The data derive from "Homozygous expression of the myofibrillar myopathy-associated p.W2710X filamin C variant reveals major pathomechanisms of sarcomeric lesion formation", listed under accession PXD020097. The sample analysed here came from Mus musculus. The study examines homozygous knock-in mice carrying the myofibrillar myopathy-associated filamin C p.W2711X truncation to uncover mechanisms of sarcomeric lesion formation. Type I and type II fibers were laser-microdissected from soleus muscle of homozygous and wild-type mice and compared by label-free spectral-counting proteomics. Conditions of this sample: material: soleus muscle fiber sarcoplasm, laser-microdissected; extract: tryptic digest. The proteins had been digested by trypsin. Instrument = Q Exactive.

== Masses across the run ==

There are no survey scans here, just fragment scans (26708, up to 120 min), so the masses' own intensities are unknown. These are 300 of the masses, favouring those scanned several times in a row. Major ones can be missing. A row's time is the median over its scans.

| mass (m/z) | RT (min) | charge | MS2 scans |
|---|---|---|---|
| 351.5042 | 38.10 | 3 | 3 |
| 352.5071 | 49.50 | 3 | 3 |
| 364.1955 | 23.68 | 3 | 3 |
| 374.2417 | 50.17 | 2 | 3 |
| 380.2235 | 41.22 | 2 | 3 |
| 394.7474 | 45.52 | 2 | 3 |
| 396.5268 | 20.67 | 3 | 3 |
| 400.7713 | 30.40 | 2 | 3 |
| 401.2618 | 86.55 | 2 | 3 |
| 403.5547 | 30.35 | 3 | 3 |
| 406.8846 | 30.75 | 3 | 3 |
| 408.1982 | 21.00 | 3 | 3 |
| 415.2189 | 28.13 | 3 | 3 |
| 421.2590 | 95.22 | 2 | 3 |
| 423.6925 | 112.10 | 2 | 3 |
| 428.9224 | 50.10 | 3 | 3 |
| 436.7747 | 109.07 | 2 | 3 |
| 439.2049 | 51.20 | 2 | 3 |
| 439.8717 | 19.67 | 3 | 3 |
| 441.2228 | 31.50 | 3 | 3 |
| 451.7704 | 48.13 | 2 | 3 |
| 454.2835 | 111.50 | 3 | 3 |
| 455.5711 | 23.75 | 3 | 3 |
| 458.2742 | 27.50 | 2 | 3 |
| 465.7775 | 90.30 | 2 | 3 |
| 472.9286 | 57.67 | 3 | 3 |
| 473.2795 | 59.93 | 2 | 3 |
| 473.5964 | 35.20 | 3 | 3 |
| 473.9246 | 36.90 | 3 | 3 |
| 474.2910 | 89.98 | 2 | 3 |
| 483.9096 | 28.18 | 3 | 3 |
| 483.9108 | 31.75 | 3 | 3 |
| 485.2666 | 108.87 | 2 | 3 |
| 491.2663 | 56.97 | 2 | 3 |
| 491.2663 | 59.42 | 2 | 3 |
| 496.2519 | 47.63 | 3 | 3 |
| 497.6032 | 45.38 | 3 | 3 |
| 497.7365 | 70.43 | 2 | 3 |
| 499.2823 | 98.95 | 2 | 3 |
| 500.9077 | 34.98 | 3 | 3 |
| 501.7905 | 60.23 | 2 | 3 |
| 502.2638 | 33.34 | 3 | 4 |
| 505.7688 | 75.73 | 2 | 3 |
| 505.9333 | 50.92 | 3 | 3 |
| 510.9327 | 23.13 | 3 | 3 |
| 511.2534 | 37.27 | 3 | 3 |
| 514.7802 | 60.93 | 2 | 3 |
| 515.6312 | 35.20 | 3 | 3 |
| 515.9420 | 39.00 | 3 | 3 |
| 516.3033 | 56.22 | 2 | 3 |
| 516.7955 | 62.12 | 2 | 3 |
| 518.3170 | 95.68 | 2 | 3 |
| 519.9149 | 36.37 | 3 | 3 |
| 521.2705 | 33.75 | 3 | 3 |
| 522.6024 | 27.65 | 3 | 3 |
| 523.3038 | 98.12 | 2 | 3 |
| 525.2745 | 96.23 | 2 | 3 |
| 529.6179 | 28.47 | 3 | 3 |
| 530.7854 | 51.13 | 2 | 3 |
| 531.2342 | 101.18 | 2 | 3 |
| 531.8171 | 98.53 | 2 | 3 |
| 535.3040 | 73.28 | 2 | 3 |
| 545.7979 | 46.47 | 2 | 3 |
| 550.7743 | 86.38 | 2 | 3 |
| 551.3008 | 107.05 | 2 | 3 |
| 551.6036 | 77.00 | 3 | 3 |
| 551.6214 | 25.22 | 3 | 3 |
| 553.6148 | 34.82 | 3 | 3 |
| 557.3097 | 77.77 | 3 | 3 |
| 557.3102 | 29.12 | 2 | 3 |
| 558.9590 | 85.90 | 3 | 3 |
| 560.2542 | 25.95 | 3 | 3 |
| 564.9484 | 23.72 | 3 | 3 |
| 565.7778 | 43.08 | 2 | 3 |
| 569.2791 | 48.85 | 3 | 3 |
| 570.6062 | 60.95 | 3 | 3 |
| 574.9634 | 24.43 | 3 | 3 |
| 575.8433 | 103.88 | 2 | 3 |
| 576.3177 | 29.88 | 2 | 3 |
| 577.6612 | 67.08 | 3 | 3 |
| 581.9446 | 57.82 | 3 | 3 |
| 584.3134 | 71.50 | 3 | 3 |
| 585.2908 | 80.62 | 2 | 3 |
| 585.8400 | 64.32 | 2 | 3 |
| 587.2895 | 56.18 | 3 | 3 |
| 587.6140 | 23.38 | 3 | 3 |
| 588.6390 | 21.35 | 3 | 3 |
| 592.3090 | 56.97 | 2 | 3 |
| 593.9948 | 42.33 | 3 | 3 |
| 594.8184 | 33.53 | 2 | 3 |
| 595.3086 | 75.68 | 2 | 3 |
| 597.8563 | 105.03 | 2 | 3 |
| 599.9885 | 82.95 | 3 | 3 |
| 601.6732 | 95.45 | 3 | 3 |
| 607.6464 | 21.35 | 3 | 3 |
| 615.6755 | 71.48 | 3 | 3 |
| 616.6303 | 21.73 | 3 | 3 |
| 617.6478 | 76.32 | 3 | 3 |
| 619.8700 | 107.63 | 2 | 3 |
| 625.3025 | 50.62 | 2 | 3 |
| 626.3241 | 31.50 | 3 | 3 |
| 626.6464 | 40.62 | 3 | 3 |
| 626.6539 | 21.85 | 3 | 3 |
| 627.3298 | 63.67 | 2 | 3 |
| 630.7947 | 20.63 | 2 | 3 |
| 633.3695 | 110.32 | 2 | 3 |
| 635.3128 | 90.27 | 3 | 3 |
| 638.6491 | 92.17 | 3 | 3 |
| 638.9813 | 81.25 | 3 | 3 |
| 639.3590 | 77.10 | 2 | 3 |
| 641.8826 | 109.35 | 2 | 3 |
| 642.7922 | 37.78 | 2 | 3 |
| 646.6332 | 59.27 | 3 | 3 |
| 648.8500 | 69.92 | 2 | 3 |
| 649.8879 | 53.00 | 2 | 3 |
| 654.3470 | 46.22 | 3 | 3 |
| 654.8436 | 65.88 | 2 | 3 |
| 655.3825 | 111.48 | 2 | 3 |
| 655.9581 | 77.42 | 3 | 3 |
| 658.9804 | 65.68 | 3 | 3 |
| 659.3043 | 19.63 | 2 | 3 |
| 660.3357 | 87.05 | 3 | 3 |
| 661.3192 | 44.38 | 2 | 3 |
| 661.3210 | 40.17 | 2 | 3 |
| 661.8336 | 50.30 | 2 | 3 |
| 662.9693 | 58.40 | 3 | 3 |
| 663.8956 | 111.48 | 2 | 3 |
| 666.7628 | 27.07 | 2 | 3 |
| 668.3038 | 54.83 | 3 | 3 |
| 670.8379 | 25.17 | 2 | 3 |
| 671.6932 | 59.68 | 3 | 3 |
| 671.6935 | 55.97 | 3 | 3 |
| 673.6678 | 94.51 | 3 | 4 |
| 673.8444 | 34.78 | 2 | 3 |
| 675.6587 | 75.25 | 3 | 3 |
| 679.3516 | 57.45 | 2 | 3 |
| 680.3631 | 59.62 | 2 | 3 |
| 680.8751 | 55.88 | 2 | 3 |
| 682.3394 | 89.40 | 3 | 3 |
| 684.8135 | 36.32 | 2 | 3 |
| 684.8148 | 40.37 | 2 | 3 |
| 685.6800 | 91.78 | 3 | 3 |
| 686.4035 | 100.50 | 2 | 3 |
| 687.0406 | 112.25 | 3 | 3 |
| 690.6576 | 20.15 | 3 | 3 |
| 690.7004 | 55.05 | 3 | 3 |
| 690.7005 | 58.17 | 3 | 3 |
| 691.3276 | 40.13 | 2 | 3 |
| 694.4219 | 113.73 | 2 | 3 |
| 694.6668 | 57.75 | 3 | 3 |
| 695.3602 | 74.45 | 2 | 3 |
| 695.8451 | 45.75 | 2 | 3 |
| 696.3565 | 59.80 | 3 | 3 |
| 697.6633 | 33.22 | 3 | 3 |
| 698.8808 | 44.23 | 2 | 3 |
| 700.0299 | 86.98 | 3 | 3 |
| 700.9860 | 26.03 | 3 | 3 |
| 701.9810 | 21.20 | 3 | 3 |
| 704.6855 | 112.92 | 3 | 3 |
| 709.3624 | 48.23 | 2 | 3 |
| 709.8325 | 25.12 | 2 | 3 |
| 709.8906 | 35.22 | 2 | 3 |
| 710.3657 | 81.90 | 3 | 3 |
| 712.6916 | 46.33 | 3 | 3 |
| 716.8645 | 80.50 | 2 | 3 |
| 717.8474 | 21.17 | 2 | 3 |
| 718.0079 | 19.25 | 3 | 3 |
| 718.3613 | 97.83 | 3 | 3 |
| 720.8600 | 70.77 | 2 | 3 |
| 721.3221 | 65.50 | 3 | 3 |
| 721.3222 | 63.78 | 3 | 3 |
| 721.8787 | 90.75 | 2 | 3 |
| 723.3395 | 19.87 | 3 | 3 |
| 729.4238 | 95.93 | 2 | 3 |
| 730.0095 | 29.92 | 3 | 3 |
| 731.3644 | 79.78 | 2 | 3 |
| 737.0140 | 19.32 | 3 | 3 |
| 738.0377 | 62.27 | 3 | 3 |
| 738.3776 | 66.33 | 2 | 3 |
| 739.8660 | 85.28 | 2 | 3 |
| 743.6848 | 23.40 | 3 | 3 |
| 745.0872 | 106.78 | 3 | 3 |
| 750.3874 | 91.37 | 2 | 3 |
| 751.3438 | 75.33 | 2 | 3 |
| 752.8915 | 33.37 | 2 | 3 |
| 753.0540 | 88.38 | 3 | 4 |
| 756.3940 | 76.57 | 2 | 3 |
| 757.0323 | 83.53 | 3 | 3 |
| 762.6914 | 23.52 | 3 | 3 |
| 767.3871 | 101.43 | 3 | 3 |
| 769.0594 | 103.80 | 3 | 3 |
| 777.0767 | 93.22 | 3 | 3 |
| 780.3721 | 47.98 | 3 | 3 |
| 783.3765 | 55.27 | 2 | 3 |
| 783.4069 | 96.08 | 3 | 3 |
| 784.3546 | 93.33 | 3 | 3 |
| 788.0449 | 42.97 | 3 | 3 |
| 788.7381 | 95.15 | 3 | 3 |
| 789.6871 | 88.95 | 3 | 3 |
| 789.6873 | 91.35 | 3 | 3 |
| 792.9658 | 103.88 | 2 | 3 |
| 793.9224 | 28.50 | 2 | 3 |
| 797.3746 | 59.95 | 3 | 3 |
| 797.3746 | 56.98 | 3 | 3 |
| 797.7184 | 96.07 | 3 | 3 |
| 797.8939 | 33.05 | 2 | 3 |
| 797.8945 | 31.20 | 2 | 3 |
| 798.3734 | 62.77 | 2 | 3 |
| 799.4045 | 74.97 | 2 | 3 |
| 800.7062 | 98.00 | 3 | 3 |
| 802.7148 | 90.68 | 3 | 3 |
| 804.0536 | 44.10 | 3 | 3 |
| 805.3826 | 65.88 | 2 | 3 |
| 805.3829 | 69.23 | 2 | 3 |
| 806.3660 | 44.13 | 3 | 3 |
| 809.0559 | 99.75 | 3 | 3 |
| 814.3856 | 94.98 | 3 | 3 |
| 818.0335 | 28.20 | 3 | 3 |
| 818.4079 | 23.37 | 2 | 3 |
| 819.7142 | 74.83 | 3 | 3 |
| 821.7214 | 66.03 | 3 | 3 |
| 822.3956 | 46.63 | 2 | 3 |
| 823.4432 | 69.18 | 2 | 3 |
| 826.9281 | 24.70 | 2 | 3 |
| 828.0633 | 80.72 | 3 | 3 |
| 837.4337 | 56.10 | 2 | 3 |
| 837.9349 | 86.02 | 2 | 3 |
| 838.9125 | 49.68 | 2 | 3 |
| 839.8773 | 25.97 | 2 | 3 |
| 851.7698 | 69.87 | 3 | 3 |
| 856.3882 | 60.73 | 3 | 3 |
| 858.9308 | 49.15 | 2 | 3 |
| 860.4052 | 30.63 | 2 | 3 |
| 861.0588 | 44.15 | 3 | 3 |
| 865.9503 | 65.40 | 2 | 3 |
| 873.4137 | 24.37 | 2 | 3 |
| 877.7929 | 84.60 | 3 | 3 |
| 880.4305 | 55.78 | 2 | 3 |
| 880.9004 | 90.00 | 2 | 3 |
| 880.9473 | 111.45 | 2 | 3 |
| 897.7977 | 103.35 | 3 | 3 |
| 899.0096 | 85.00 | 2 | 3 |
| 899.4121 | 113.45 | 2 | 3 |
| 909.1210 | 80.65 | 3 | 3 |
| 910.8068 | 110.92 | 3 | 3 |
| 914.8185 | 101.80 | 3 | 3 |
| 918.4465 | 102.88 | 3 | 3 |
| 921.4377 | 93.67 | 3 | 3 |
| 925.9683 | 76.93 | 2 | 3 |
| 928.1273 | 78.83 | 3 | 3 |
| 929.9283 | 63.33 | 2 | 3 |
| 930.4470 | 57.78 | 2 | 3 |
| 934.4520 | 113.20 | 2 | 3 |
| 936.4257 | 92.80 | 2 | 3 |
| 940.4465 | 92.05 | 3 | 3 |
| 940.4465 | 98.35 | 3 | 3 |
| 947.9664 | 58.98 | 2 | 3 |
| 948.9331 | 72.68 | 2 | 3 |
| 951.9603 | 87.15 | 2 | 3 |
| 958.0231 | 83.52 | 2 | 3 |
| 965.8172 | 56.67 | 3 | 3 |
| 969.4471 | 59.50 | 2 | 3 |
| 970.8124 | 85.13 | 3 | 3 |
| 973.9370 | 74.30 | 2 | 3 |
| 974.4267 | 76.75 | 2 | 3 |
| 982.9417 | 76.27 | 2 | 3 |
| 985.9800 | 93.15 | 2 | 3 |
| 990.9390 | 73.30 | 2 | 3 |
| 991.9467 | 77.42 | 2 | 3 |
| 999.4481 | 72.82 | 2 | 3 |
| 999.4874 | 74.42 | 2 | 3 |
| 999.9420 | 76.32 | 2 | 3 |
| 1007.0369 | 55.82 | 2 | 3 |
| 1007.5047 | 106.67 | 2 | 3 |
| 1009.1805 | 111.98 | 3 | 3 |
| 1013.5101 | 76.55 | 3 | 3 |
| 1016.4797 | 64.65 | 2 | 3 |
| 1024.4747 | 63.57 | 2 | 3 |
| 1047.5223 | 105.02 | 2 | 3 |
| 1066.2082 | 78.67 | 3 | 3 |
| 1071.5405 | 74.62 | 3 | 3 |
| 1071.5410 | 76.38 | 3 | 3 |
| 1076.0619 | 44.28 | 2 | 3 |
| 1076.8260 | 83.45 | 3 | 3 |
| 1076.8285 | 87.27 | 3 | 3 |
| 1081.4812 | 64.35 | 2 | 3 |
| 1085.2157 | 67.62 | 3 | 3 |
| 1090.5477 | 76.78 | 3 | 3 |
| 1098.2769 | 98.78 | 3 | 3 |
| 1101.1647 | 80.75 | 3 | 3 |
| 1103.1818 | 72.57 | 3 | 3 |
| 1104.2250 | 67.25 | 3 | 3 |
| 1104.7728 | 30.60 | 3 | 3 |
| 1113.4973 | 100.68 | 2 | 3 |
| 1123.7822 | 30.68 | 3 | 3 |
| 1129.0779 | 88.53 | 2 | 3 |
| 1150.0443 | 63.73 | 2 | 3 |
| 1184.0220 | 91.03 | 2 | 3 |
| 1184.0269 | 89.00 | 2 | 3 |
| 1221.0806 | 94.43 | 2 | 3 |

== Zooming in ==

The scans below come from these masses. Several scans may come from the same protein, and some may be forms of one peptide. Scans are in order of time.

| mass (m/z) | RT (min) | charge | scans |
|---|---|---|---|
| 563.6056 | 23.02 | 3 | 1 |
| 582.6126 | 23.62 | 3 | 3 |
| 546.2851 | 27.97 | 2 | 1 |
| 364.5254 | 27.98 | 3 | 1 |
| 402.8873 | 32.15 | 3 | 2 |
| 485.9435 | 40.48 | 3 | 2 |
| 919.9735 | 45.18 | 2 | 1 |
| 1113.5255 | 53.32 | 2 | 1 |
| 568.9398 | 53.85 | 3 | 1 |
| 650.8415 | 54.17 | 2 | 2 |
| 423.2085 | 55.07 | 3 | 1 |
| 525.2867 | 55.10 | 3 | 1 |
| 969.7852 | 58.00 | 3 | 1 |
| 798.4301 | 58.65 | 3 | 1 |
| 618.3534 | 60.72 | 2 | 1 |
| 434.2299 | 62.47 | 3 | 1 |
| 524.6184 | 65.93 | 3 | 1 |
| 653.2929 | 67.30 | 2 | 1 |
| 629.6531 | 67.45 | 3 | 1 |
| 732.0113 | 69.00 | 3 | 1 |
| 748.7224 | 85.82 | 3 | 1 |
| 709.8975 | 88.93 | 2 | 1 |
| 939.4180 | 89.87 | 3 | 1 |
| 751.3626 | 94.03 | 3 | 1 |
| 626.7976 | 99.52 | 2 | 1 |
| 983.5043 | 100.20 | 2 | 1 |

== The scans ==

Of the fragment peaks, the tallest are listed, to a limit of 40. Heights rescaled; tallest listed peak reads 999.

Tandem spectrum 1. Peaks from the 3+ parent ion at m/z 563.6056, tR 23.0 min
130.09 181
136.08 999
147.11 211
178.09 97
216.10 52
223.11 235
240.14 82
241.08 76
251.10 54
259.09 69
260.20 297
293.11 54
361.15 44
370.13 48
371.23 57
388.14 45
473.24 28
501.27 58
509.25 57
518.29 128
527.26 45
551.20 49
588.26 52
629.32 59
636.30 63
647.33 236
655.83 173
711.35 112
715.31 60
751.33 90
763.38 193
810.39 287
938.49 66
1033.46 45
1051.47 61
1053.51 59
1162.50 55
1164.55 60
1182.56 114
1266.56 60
Rank 1: YSQKEDKYEEEIK
Certainty: 99%
Protein: Tropomyosin alpha-1 chain (Tpm1, P58771) (or a close relative)
Ion assignments: Imm-Y 136.08, y2 260.20, y6 810.39, y5 647.33, a2 223.11, y1 147.11, y12++ 763.38, y1-NH3 130.09, y10++ 655.83, y4 518.29, y9 1182.56, y11-NH3++ 711.35, b6 751.33, internal EE-H2O 241.08, internal EE 259.09, y7 938.49, b5 636.30, y9-H2O 1164.55, b11++ 715.31, y5-H2O 629.32, y8 1053.51, internal KEDK 501.27, y3-H2O 371.23, y12+++ 509.25, internal YE 293.11, b2 251.10, internal SQ 216.10, internal YEEE 551.20, internal EEE-H2O 370.13, y8++ 527.26, internal EEE 388.14, b3-H2O 361.15, internal SQKE 473.24

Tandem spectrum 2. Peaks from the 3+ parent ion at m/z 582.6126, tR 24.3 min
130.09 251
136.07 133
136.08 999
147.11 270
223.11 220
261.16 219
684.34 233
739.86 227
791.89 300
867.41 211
Rank 1: YSQKEDKYEEE[Carbamidomethyl]IK
Certainty: 10%
Could also be: YSQKEDKYE[Carbamidomethyl]EEIK (prob. 10%); YSQKEDKYEE[Carbamidomethyl]EIK (prob. 10%)
Protein: Tropomyosin alpha-1 chain (Tpm1, P58771) (or a close relative), if the peptide is right
Ion assignments, taking the likeliest candidate: Imm-Y 136.08, y12++ 791.89, y1 147.11, y1-NH3 130.09, y10++ 684.34, y11-NH3++ 739.86, a2 223.11, y6 867.41

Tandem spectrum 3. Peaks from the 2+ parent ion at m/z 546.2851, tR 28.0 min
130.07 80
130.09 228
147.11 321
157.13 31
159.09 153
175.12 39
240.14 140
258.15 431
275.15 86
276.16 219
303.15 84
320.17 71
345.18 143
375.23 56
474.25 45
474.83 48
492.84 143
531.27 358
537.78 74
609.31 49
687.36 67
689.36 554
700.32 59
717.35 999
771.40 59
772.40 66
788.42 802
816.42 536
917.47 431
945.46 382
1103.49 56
Rank 1: RYPGGWVEK
Certainty: 99%
Protein: Sodium/potassium-transporting ATPase subunit alpha-2 (Atp1a2, Q6PIE5)
Ion assignments: b6 717.35, a7 788.42, a6 689.36, b7 816.42, a8 917.47, y2-H2O 258.15, b8 945.46, b5 531.27, y1 147.11, y1-NH3 130.09, y2 276.16, Imm-W 159.09, b2-NH3 303.15, parent-NH3++ 537.78, b2 320.17, y7 772.40, b6-NH3 700.32, y3 375.23, b4 474.25

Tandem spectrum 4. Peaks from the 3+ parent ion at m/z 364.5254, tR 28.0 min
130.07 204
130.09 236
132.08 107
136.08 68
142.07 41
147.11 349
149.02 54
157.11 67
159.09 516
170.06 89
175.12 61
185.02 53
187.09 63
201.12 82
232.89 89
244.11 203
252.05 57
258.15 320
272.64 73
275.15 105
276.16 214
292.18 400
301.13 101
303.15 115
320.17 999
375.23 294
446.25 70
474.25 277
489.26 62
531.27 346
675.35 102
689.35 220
Same neutral mass as scan 3, in a different charge state and at about the same time. Recurring here: scan 3's b2, b4, b5, y1, y2 and y3.
Rank 1: RYPGGWVEK
Certainty: 99%
Protein: Sodium/potassium-transporting ATPase subunit alpha-2 (Atp1a2, Q6PIE5)
Ion assignments: b2 320.17, Imm-W 159.09, a2 292.18, y1 147.11, b5 531.27, y2-H2O 258.15, y3 375.23, b4 474.25, y1-NH3 130.09, y2 276.16, internal GW 244.11, b2-NH3 303.15, y6 675.35, internal GGW 301.13, y4-NH3++ 272.64, a4 446.25, Imm-Y 136.08

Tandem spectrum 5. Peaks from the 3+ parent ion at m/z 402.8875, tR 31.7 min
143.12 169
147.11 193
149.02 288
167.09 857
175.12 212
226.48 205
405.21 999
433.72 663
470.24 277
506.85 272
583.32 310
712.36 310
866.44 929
Rank 1: AGLVGPELH[Carbamidomethyl]EK
Certainty: 60%
Could also be: AGLVGPELHE[Carbamidomethyl]K (prob. 10%)
Protein: Plectin (Plec, Q9QXS1), if the peptide is right
Ion assignments, taking the likeliest candidate: y6++ 405.21, y7 866.44, y7++ 433.72, y4 583.32, y5 712.36, y3 470.24, y1 147.11

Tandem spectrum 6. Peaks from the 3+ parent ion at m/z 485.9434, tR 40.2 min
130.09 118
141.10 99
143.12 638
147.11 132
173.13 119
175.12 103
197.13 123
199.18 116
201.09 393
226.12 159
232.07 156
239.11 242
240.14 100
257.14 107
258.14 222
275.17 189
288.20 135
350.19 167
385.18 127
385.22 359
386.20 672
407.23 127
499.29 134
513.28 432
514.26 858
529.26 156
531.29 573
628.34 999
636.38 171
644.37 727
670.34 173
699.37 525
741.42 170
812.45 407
Rank 1: [Carbamidomethyl]-LKAEAELLQQQK
Certainty: 65%
Protein: Plectin (Plec, Q9QXS1), if the peptide is right
Ion assignments: y4-NH3 514.26, y5 644.37, y3-NH3 386.20, a1 143.12, y4 531.29, b6 699.37, y4-H2O 513.28, b7 812.45, internal AE 201.09, y3-H2O 385.22, y2-NH3 258.14, y2 275.17, b6++ 350.19, b4 499.29, y1 147.11, internal QQQ 385.18, y1-NH3 130.09, b2-H2O++ 141.10

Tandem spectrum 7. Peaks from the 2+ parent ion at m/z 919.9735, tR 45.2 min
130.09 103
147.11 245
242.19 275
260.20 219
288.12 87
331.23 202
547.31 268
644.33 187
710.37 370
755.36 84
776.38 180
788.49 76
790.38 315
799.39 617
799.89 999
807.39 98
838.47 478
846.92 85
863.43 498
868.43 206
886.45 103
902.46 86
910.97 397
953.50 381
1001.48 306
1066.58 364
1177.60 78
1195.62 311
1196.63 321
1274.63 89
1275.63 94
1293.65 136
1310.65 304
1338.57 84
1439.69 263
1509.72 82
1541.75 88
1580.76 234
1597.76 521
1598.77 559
Rank 1: LKGTEDELDKYSEALK
Certainty: 99%
Protein: Tropomyosin alpha-1 chain (Tpm1, P58771) (or a close relative)
Ion assignments: y14++ iso1 799.89, y14++ 799.39, y14 iso1 1598.77, y14 1597.76, y15++ 863.43, y7 838.47, parent-H2O++ 910.97, y8 953.50, y6 710.37, y9 1066.58, y10 iso1 1196.63, b14++ 790.38, y10 1195.62, b9 1001.48, y11 1310.65, b2 242.19, y5 547.31, y12 1439.69, y1 147.11, y2 260.20, y3 331.23, b6 644.33, y1-NH3 130.09, b8 886.45, b11-H2O iso1 1275.63, b11-H2O 1274.63, internal GTE 288.12, b15++ 846.92, b7-H2O 755.36

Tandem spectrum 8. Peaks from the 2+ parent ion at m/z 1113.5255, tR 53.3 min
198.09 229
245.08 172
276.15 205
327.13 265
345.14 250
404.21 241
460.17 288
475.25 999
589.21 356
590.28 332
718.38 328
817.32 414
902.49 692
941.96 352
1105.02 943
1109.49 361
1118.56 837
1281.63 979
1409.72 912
Rank 1: [Carbamidomethyl]-GTEDELDKYSEALKDAQEK
Certainty: 75%
Protein: Tropomyosin alpha-1 chain (Tpm1, P58771) (or a close relative), if the peptide is right
Ion assignments: y4 475.25, y11 1281.63, parent-NH3++ 1105.02, y12 1409.72, y10 1118.56, y8 902.49, b7 817.32, b5 589.21, y5 590.28, y6 718.38, b4 460.17, b3-H2O 327.13, b3 345.14, y3 404.21, b2-H2O 198.09, y2 276.15, internal ED 245.08

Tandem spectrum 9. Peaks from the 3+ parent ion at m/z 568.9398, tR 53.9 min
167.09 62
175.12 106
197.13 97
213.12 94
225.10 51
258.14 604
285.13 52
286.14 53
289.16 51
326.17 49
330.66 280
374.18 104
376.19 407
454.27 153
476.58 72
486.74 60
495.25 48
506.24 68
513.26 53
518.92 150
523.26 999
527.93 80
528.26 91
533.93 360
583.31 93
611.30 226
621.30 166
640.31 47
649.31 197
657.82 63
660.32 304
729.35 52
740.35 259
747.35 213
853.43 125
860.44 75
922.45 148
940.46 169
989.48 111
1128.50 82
Rank 1: [Carbamidomethyl]-QPEASISQTEIDSSR
Certainty: 20%
Could also be: QPEASISQTE[Carbamidomethyl]IDSSR (prob. 5%)
Protein: Protein mono-ADP-ribosyltransferase PARP4 (Parp4, E9PYK3), if the peptide is right
Ion assignments, taking the likeliest candidate: y1 175.12, b10 1128.50

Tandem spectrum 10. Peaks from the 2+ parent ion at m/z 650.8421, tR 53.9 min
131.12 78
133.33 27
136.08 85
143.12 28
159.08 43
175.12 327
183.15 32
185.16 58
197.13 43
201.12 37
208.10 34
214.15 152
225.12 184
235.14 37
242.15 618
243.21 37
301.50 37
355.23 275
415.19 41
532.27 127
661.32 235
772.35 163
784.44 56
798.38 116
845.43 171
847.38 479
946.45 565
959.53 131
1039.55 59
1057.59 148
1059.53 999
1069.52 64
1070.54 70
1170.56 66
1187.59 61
Rank 1: IQLVE[Carbamidomethyl]EELDR
Certainty: 75%
Protein: Tropomyosin alpha-1 chain (Tpm1, P58771) (or a close relative), if the peptide is right
Ion assignments: y8 1059.53, b2 242.15, y7 946.45, y6 847.38, y1 175.12, b3 355.23, y5 661.32, b2-NH3 225.12, a2 214.15, y4 532.27, y9-NH3 1170.56, y9 1187.59, y6-H2O++ 415.19

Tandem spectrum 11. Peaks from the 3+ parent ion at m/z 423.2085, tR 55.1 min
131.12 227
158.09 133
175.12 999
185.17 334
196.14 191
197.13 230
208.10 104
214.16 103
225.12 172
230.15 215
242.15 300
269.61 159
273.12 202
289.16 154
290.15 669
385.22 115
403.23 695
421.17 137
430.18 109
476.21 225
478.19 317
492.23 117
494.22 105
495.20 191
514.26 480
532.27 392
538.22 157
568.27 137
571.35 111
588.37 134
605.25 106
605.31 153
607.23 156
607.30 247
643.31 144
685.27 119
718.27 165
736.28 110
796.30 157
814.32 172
Rank 1: IQLVEEELDR with an aluminium ion in place of three protons (+23.958 Da) (unlocalised)
Certainty: 90%
Protein: Tropomyosin alpha-1 chain (Tpm1, P58771) (or a close relative)
Ion assignments: y1 175.12, y3 403.23, y2 290.15, y4-H2O 514.26, y4 532.27, b2 242.15, b5 607.30, y2-NH3 273.12, internal LVE[Cation:Al]E 495.20, b2-NH3 225.12, y6 814.32, y6-H2O 796.30, y5-H2O 643.31, y1-NH3 158.09, y3-H2O 385.22, internal QLVE[Cation:Al] 494.22, a2 214.16

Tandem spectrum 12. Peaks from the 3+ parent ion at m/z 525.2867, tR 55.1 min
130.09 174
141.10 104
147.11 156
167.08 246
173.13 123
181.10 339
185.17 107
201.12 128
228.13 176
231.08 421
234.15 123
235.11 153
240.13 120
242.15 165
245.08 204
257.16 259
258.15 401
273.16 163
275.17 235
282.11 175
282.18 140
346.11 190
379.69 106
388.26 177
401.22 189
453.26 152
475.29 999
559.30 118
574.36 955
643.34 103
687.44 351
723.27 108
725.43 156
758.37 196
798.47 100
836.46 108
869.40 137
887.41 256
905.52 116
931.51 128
Rank 1: [Carbamidomethyl]-SKQLEDELVSLQK
Certainty: 65%
Could also be: SK[Carbamidomethyl]QLEDELVSLQK (prob. 5%)
Protein: Tropomyosin alpha-1 chain (Tpm1, P58771), if the peptide is right
Ion assignments, taking the likeliest candidate: y4 475.29, y5 574.36, y2-NH3 258.15, y6 687.44, y2-H2O 257.16, b7 887.41, y2 275.17, internal ED 245.08, b6 758.37, b3 401.22, y3 388.26, y1-NH3 130.09, internal QL 242.15, b2 273.16, y1 147.11, b7-H2O 869.40, internal SL 201.12, y8 931.51, internal SL-CO 173.13, b6++ 379.69, b5 643.34, y7-H2O 798.47

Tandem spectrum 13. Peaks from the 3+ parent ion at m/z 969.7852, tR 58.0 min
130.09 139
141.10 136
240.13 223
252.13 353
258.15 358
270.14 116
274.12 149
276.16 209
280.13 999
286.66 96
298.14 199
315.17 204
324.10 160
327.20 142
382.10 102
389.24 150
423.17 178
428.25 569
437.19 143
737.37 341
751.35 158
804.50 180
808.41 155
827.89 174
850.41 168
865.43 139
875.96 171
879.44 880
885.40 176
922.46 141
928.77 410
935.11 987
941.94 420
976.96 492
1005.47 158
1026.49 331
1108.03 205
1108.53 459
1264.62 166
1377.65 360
Rank 1: no peptide assigned

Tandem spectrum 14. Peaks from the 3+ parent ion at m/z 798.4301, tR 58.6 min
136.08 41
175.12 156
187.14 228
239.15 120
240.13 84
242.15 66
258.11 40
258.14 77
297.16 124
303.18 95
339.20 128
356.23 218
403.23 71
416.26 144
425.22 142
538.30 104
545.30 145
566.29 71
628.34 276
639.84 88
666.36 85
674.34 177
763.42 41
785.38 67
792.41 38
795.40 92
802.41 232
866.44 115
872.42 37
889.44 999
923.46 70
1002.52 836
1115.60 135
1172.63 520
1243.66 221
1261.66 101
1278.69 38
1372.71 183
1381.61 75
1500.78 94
Rank 1: QKVPAQQLQEAGILSQEELQR
Certainty: 99%
Protein: Plectin (Plec, Q9QXS1)
Ion assignments: y7 889.44, y8 1002.52, y10 1172.63, y6 802.41, y11 1243.66, b3 356.23, y12 1372.71, y5 674.34, y1 175.12, y4 545.30, y3 416.26, internal PAQQ 425.22, y9 1115.60, b3-NH3 339.20, internal PAQ 297.16, b2-H2O 239.15, internal PAQQL 538.30, b12-NH3 1261.66, y2 303.18, y13 1500.78, b12++ 639.84, internal PAQQLQ 666.36, b2-NH3 240.13, y6-NH3 785.38, internal QL 242.15, b7-NH3 763.42, internal QE 258.11, y7-NH3 872.42

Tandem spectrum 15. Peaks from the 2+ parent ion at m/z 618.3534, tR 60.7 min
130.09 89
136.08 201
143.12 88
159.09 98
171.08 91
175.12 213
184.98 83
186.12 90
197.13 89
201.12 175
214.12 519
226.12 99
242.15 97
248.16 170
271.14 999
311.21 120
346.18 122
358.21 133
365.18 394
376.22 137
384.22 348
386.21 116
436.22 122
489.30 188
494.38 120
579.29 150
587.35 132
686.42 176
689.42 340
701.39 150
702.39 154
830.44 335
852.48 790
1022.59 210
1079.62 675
Rank 1: [Carbamidomethyl]-VGGIYTVLQTK
Certainty: 85%
Protein: Glycogen [starch] synthase, muscle (Gys1, Q9Z1E4)
Ion assignments: b3 271.14, y7 852.48, y10 1079.62, b2 214.12, b4 384.22, y6 689.42, y9 1022.59, Imm-Y 136.08, y4 489.30, internal TV 201.12, y2 248.16, y3 376.22, y3-H2O 358.21, internal LQ 242.15, a2 186.12, y1-NH3 130.09

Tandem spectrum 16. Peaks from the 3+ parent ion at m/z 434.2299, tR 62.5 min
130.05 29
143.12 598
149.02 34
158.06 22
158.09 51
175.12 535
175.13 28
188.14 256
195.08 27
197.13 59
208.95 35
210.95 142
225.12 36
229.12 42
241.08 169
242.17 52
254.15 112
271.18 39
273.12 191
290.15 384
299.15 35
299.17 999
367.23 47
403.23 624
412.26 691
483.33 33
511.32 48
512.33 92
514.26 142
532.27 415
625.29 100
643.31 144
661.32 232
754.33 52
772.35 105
Relative to scan 11, the neutral mass is about 33.06 Da heavier. Recurring here: that scan's y1, y2, y3 and y4.
Rank 1: [Carbamidomethyl]-IQLVEEELDR
Certainty: 75%
Protein: Tropomyosin alpha-1 chain (Tpm1, P58771) (or a close relative), if the peptide is right
Ion assignments: b2 299.17, b3 412.26, y3 403.23, a1 143.12, y1 175.12, y4 532.27, y2 290.15, y5 661.32, y2-NH3 273.12, y5-H2O 643.31, y4-H2O 514.26, y6-H2O 772.35, y1-NH3 158.09, b4 511.32, internal VE 229.12, a2 271.18, a4 483.33

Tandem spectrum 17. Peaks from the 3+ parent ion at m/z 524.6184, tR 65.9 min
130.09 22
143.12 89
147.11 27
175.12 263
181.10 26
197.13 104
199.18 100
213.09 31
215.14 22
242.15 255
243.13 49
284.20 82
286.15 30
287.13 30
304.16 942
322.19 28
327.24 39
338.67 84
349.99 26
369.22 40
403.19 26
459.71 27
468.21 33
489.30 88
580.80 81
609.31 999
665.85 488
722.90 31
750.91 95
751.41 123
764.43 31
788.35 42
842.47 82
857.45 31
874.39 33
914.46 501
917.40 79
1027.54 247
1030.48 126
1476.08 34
Rank 1: LGAIAK[Formyl]DPKSETGTR
Certainty: 15%
Could also be: LGAIAKDPKSETGT[Formyl]R (prob. 5%); LGAIAKDPK[Formyl]SETGTR (prob. 5%)
Protein: Collagen alpha-2(VI) chain (Col6a2, Q02788), if the peptide is right
Ion assignments, taking the likeliest candidate: y11++ 609.31, y12++ 665.85, y1 175.12, b3 242.15, a2 143.12, y8-H2O 857.45

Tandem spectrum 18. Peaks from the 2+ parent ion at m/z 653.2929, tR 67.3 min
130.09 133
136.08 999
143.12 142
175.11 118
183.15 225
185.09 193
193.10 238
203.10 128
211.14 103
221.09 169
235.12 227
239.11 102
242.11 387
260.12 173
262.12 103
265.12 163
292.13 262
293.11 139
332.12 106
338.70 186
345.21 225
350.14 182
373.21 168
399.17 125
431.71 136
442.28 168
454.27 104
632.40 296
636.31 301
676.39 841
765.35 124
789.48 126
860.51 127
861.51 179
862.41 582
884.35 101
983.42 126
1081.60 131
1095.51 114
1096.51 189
Rank 1: unassigned

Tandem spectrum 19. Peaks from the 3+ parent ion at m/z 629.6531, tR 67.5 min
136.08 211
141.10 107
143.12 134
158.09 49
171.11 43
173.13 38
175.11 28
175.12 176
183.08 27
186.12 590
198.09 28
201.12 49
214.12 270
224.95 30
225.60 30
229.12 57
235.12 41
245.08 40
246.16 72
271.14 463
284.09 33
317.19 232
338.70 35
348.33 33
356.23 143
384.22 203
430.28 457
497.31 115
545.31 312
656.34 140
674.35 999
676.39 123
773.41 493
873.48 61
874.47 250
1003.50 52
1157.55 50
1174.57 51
Rank 1: [Carbamidomethyl]-GVGIISEGNETVEDIAAR
Certainty: 75%
Protein: Sodium/potassium-transporting ATPase subunit alpha-2 (Atp1a2, Q6PIE5) (or a close relative), if the peptide is right
Ion assignments: y6 674.35, a2 186.12, y7 773.41, b3 271.14, y4 430.28, y5 545.31, b2 214.12, y8 874.47, y3 317.19, b4 384.22, y1 175.12, a4 356.23, y6-H2O 656.34, internal GI-CO 143.12, b5 497.31, y2 246.16, internal VE 229.12, y9 1003.50, y11 1174.57, y11-NH3 1157.55, internal IS 201.12, y1-NH3 158.09, internal GI 171.11, internal ED 245.08, internal IS-CO 173.13

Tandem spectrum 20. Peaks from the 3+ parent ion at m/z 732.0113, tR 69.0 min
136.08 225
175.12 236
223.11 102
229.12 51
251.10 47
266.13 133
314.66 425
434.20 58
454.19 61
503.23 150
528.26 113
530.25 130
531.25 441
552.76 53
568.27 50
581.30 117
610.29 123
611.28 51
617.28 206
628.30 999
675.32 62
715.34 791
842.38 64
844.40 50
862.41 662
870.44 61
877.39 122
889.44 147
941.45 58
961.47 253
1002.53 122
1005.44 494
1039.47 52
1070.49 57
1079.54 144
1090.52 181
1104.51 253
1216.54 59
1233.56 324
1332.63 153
Rank 1: YGGLHFSDQVEVFSPPGSDR
Certainty: 99%
Protein: Collagen alpha-2(VI) chain (Col6a2, Q02788)
Ion assignments: y6 628.30, y7 715.34, y8 862.41, b9 1005.44, y5 531.25, y6++ 314.66, b11 1233.56, y9 961.47, b10 1104.51, y1 175.12, Imm-Y 136.08, b11++ 617.28, y10 1090.52, b12 1332.63, b9++ 503.23, y5++ 266.13, y6-H2O 610.29, b8 877.39, b5 528.26, b6 675.32, internal PPGSD 454.19, y4 434.20, b10++ 552.76, y6-NH3 611.28, internal VE 229.12, y8-H2O 844.40

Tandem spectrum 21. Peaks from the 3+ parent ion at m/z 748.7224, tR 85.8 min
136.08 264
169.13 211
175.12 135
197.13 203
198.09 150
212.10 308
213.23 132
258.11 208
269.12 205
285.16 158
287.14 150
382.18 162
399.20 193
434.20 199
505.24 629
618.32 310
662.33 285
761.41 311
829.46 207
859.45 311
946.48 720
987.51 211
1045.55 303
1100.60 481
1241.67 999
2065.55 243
Rank 1: [Carbamidomethyl]-ASAFALQEQPVVNAVIDDATK
Certainty: 40%
Protein: Dihydrolipoyllysine-residue succinyltransferase component of 2-oxoglutarate dehydrogenase complex, mitochondrial (Dlst, Q9D2G2), if the peptide is right
Ion assignments: y12 1241.67, y9 946.48, b5 505.24, y7 761.41, b6 618.32, y10 1045.55, y6 662.33, internal PV-CO 169.13, internal QE 258.11, b3-H2O 269.12, internal PV 197.13, b4 434.20, internal VNA 285.16, b3 287.14, b2-H2O 198.09

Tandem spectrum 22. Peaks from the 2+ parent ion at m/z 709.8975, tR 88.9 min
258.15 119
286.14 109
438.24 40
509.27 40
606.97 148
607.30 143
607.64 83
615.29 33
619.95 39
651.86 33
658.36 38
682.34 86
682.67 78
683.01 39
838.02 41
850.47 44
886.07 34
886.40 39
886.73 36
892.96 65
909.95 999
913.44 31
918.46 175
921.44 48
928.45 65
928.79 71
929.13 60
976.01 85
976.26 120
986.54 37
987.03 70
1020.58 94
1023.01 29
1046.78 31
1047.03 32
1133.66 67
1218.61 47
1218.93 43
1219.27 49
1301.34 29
Rank 1: [Carbamidomethyl]-VELGIDLLAYGAK
Certainty: 35%
Protein: Myozenin-1 (Myoz1, Q9JK37), if the peptide is right
Ion assignments: a2 258.15, b2 286.14, y10 1020.58, y11 1133.66, y8 850.47, y4 438.24, y5 509.27

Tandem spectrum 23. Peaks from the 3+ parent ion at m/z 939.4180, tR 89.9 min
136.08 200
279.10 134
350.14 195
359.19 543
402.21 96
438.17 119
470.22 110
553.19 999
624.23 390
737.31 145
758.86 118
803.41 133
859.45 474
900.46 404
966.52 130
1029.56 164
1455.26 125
Rank 1: [Gln->pyro-Glu]-QYYDAIC[Carbamidomethyl]SGEIC[Carbamidomethyl]NTEGISSVVQPDK
Certainty: 90%
Protein: Tropomodulin-4 (Tmod4, Q9JLH8)
Ion assignments: b4 553.19, y3 359.19, y8 859.45, b5 624.23, Imm-Y 136.08, internal YDA 350.14, y10 1029.56, b6 737.31, internal YD 279.10, b3 438.17, y14-NH3++ 758.86, y4-NH3 470.22

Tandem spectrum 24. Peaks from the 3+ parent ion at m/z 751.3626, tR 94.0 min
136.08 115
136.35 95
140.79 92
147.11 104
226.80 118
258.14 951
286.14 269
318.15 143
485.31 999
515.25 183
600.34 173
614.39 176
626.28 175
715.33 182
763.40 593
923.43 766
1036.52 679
Rank 1: [Carbamidomethyl]-DLQTEASLDSVLC[Carbamidomethyl]YDPVAAK
Certainty: 35%
Protein: Kelch-like protein 41 (Klhl41, A2AUC9), if the peptide is right
Ion assignments: y5 485.31, a2 258.14, y8 923.43, y9 1036.52, y7 763.40, b2 286.14, b4 515.25, b6 715.33, b5-H2O 626.28, y6 600.34, Imm-Y 136.08, y1 147.11

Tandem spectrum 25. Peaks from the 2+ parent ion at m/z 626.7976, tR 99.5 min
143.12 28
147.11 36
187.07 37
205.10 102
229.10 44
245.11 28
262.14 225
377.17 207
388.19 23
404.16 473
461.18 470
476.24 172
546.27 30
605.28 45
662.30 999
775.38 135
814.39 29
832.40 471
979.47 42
Rank 1: C[Carbamidomethyl]LFGLGEVDDK
Certainty: 99%
Protein: Kelch-like protein 41 (Klhl41, A2AUC9)
Ion assignments: y6 662.30, y8 832.40, y2 262.14, y3 377.17, y4 476.24, y7 775.38, internal FG 205.10, y5 605.28, y9 979.47, internal GE 187.07, y1 147.11, y8-H2O 814.39, y2-NH3 245.11, y7++ 388.19

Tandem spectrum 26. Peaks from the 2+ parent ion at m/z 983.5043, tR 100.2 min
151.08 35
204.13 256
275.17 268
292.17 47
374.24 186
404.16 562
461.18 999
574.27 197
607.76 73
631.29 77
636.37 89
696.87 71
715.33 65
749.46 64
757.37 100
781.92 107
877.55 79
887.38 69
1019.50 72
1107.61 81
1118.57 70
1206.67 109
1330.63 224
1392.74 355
Rank 1: C[Pyro-carbamidomethyl]LFGLGEVDDKIYVVAGK
Certainty: 70%
Protein: Kelch-like protein 41 (Klhl41, A2AUC9), if the peptide is right
Ion assignments: b4 461.18, b3 404.16, y13 1392.74, y3 275.17, y2 204.13, b12 1330.63, b5 574.27, y4 374.24, y11 1206.67, y15++ 781.92, y6 636.37, y10 1107.61, y8 877.55, b6 631.29, y13++ 696.87, y7 749.46

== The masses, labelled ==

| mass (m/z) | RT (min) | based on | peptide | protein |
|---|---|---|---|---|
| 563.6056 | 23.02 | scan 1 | YSQKEDKYEEEIK | Tpm1 (or a close relative) |
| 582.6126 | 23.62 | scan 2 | YSQKEDKYEEE[Carbamidomethyl]IK (only a guess) | Tpm1 (or a close relative), if the peptide is right |
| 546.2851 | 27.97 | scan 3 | RYPGGWVEK | Atp1a2 |
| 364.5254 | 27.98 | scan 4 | RYPGGWVEK | Atp1a2 |
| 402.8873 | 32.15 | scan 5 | AGLVGPELH[Carbamidomethyl]EK (uncertain) | Plec, if the peptide is right |
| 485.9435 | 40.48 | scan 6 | [Carbamidomethyl]-LKAEAELLQQQK (uncertain) | Plec, if the peptide is right |
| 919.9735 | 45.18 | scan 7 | LKGTEDELDKYSEALK | Tpm1 (or a close relative) |
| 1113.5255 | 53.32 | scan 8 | [Carbamidomethyl]-GTEDELDKYSEALKDAQEK (uncertain) | Tpm1 (or a close relative), if the peptide is right |
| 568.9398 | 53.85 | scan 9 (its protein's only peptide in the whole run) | [Carbamidomethyl]-QPEASISQTEIDSSR (only a guess) | Parp4, if the peptide is right (rests on one peptide) |
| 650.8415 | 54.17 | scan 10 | IQLVE[Carbamidomethyl]EELDR (uncertain) | Tpm1 (or a close relative), if the peptide is right |
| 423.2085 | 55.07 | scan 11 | IQLVEEELDR with an aluminium ion in place of three protons (+23.958 Da) (unlocalised) | Tpm1 (or a close relative) |
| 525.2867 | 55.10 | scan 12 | [Carbamidomethyl]-SKQLEDELVSLQK (uncertain) | Tpm1, if the peptide is right |
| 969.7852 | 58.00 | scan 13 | unknown | - |
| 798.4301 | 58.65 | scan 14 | QKVPAQQLQEAGILSQEELQR | Plec |
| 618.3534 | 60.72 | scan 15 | [Carbamidomethyl]-VGGIYTVLQTK | Gys1 |
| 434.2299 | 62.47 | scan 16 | [Carbamidomethyl]-IQLVEEELDR (uncertain) | Tpm1 (or a close relative), if the peptide is right |
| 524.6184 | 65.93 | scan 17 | LGAIAK[Formyl]DPKSETGTR (only a guess) | Col6a2, if the peptide is right |
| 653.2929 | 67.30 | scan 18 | unknown | - |
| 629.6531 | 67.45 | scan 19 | [Carbamidomethyl]-GVGIISEGNETVEDIAAR (uncertain) | Atp1a2 (or a close relative), if the peptide is right |
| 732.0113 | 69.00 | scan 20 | YGGLHFSDQVEVFSPPGSDR | Col6a2 |
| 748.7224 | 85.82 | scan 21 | [Carbamidomethyl]-ASAFALQEQPVVNAVIDDATK (only a guess) | Dlst, if the peptide is right |
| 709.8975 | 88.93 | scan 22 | [Carbamidomethyl]-VELGIDLLAYGAK (only a guess) | Myoz1, if the peptide is right |
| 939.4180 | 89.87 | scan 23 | [Gln->pyro-Glu]-QYYDAIC[Carbamidomethyl]SGEIC[Carbamidomethyl]NTEGISSVVQPDK | Tmod4 |
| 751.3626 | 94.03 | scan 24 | [Carbamidomethyl]-DLQTEASLDSVLC[Carbamidomethyl]YDPVAAK (only a guess) | Klhl41, if the peptide is right |
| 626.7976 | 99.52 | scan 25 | C[Carbamidomethyl]LFGLGEVDDK | Klhl41 |
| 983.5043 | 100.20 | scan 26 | C[Pyro-carbamidomethyl]LFGLGEVDDKIYVVAGK (uncertain) | Klhl41, if the peptide is right |

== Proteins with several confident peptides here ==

- Scans 1, 7 and 11: 3 peptides of Tropomyosin alpha-1 chain (Tpm1, P58771). These scans cover residues 50-65, 92-101 and 214-226 of its 284 residues. Each could also come from a close relative. Scans 2, 8, 10, 12 and 16 may belong here too.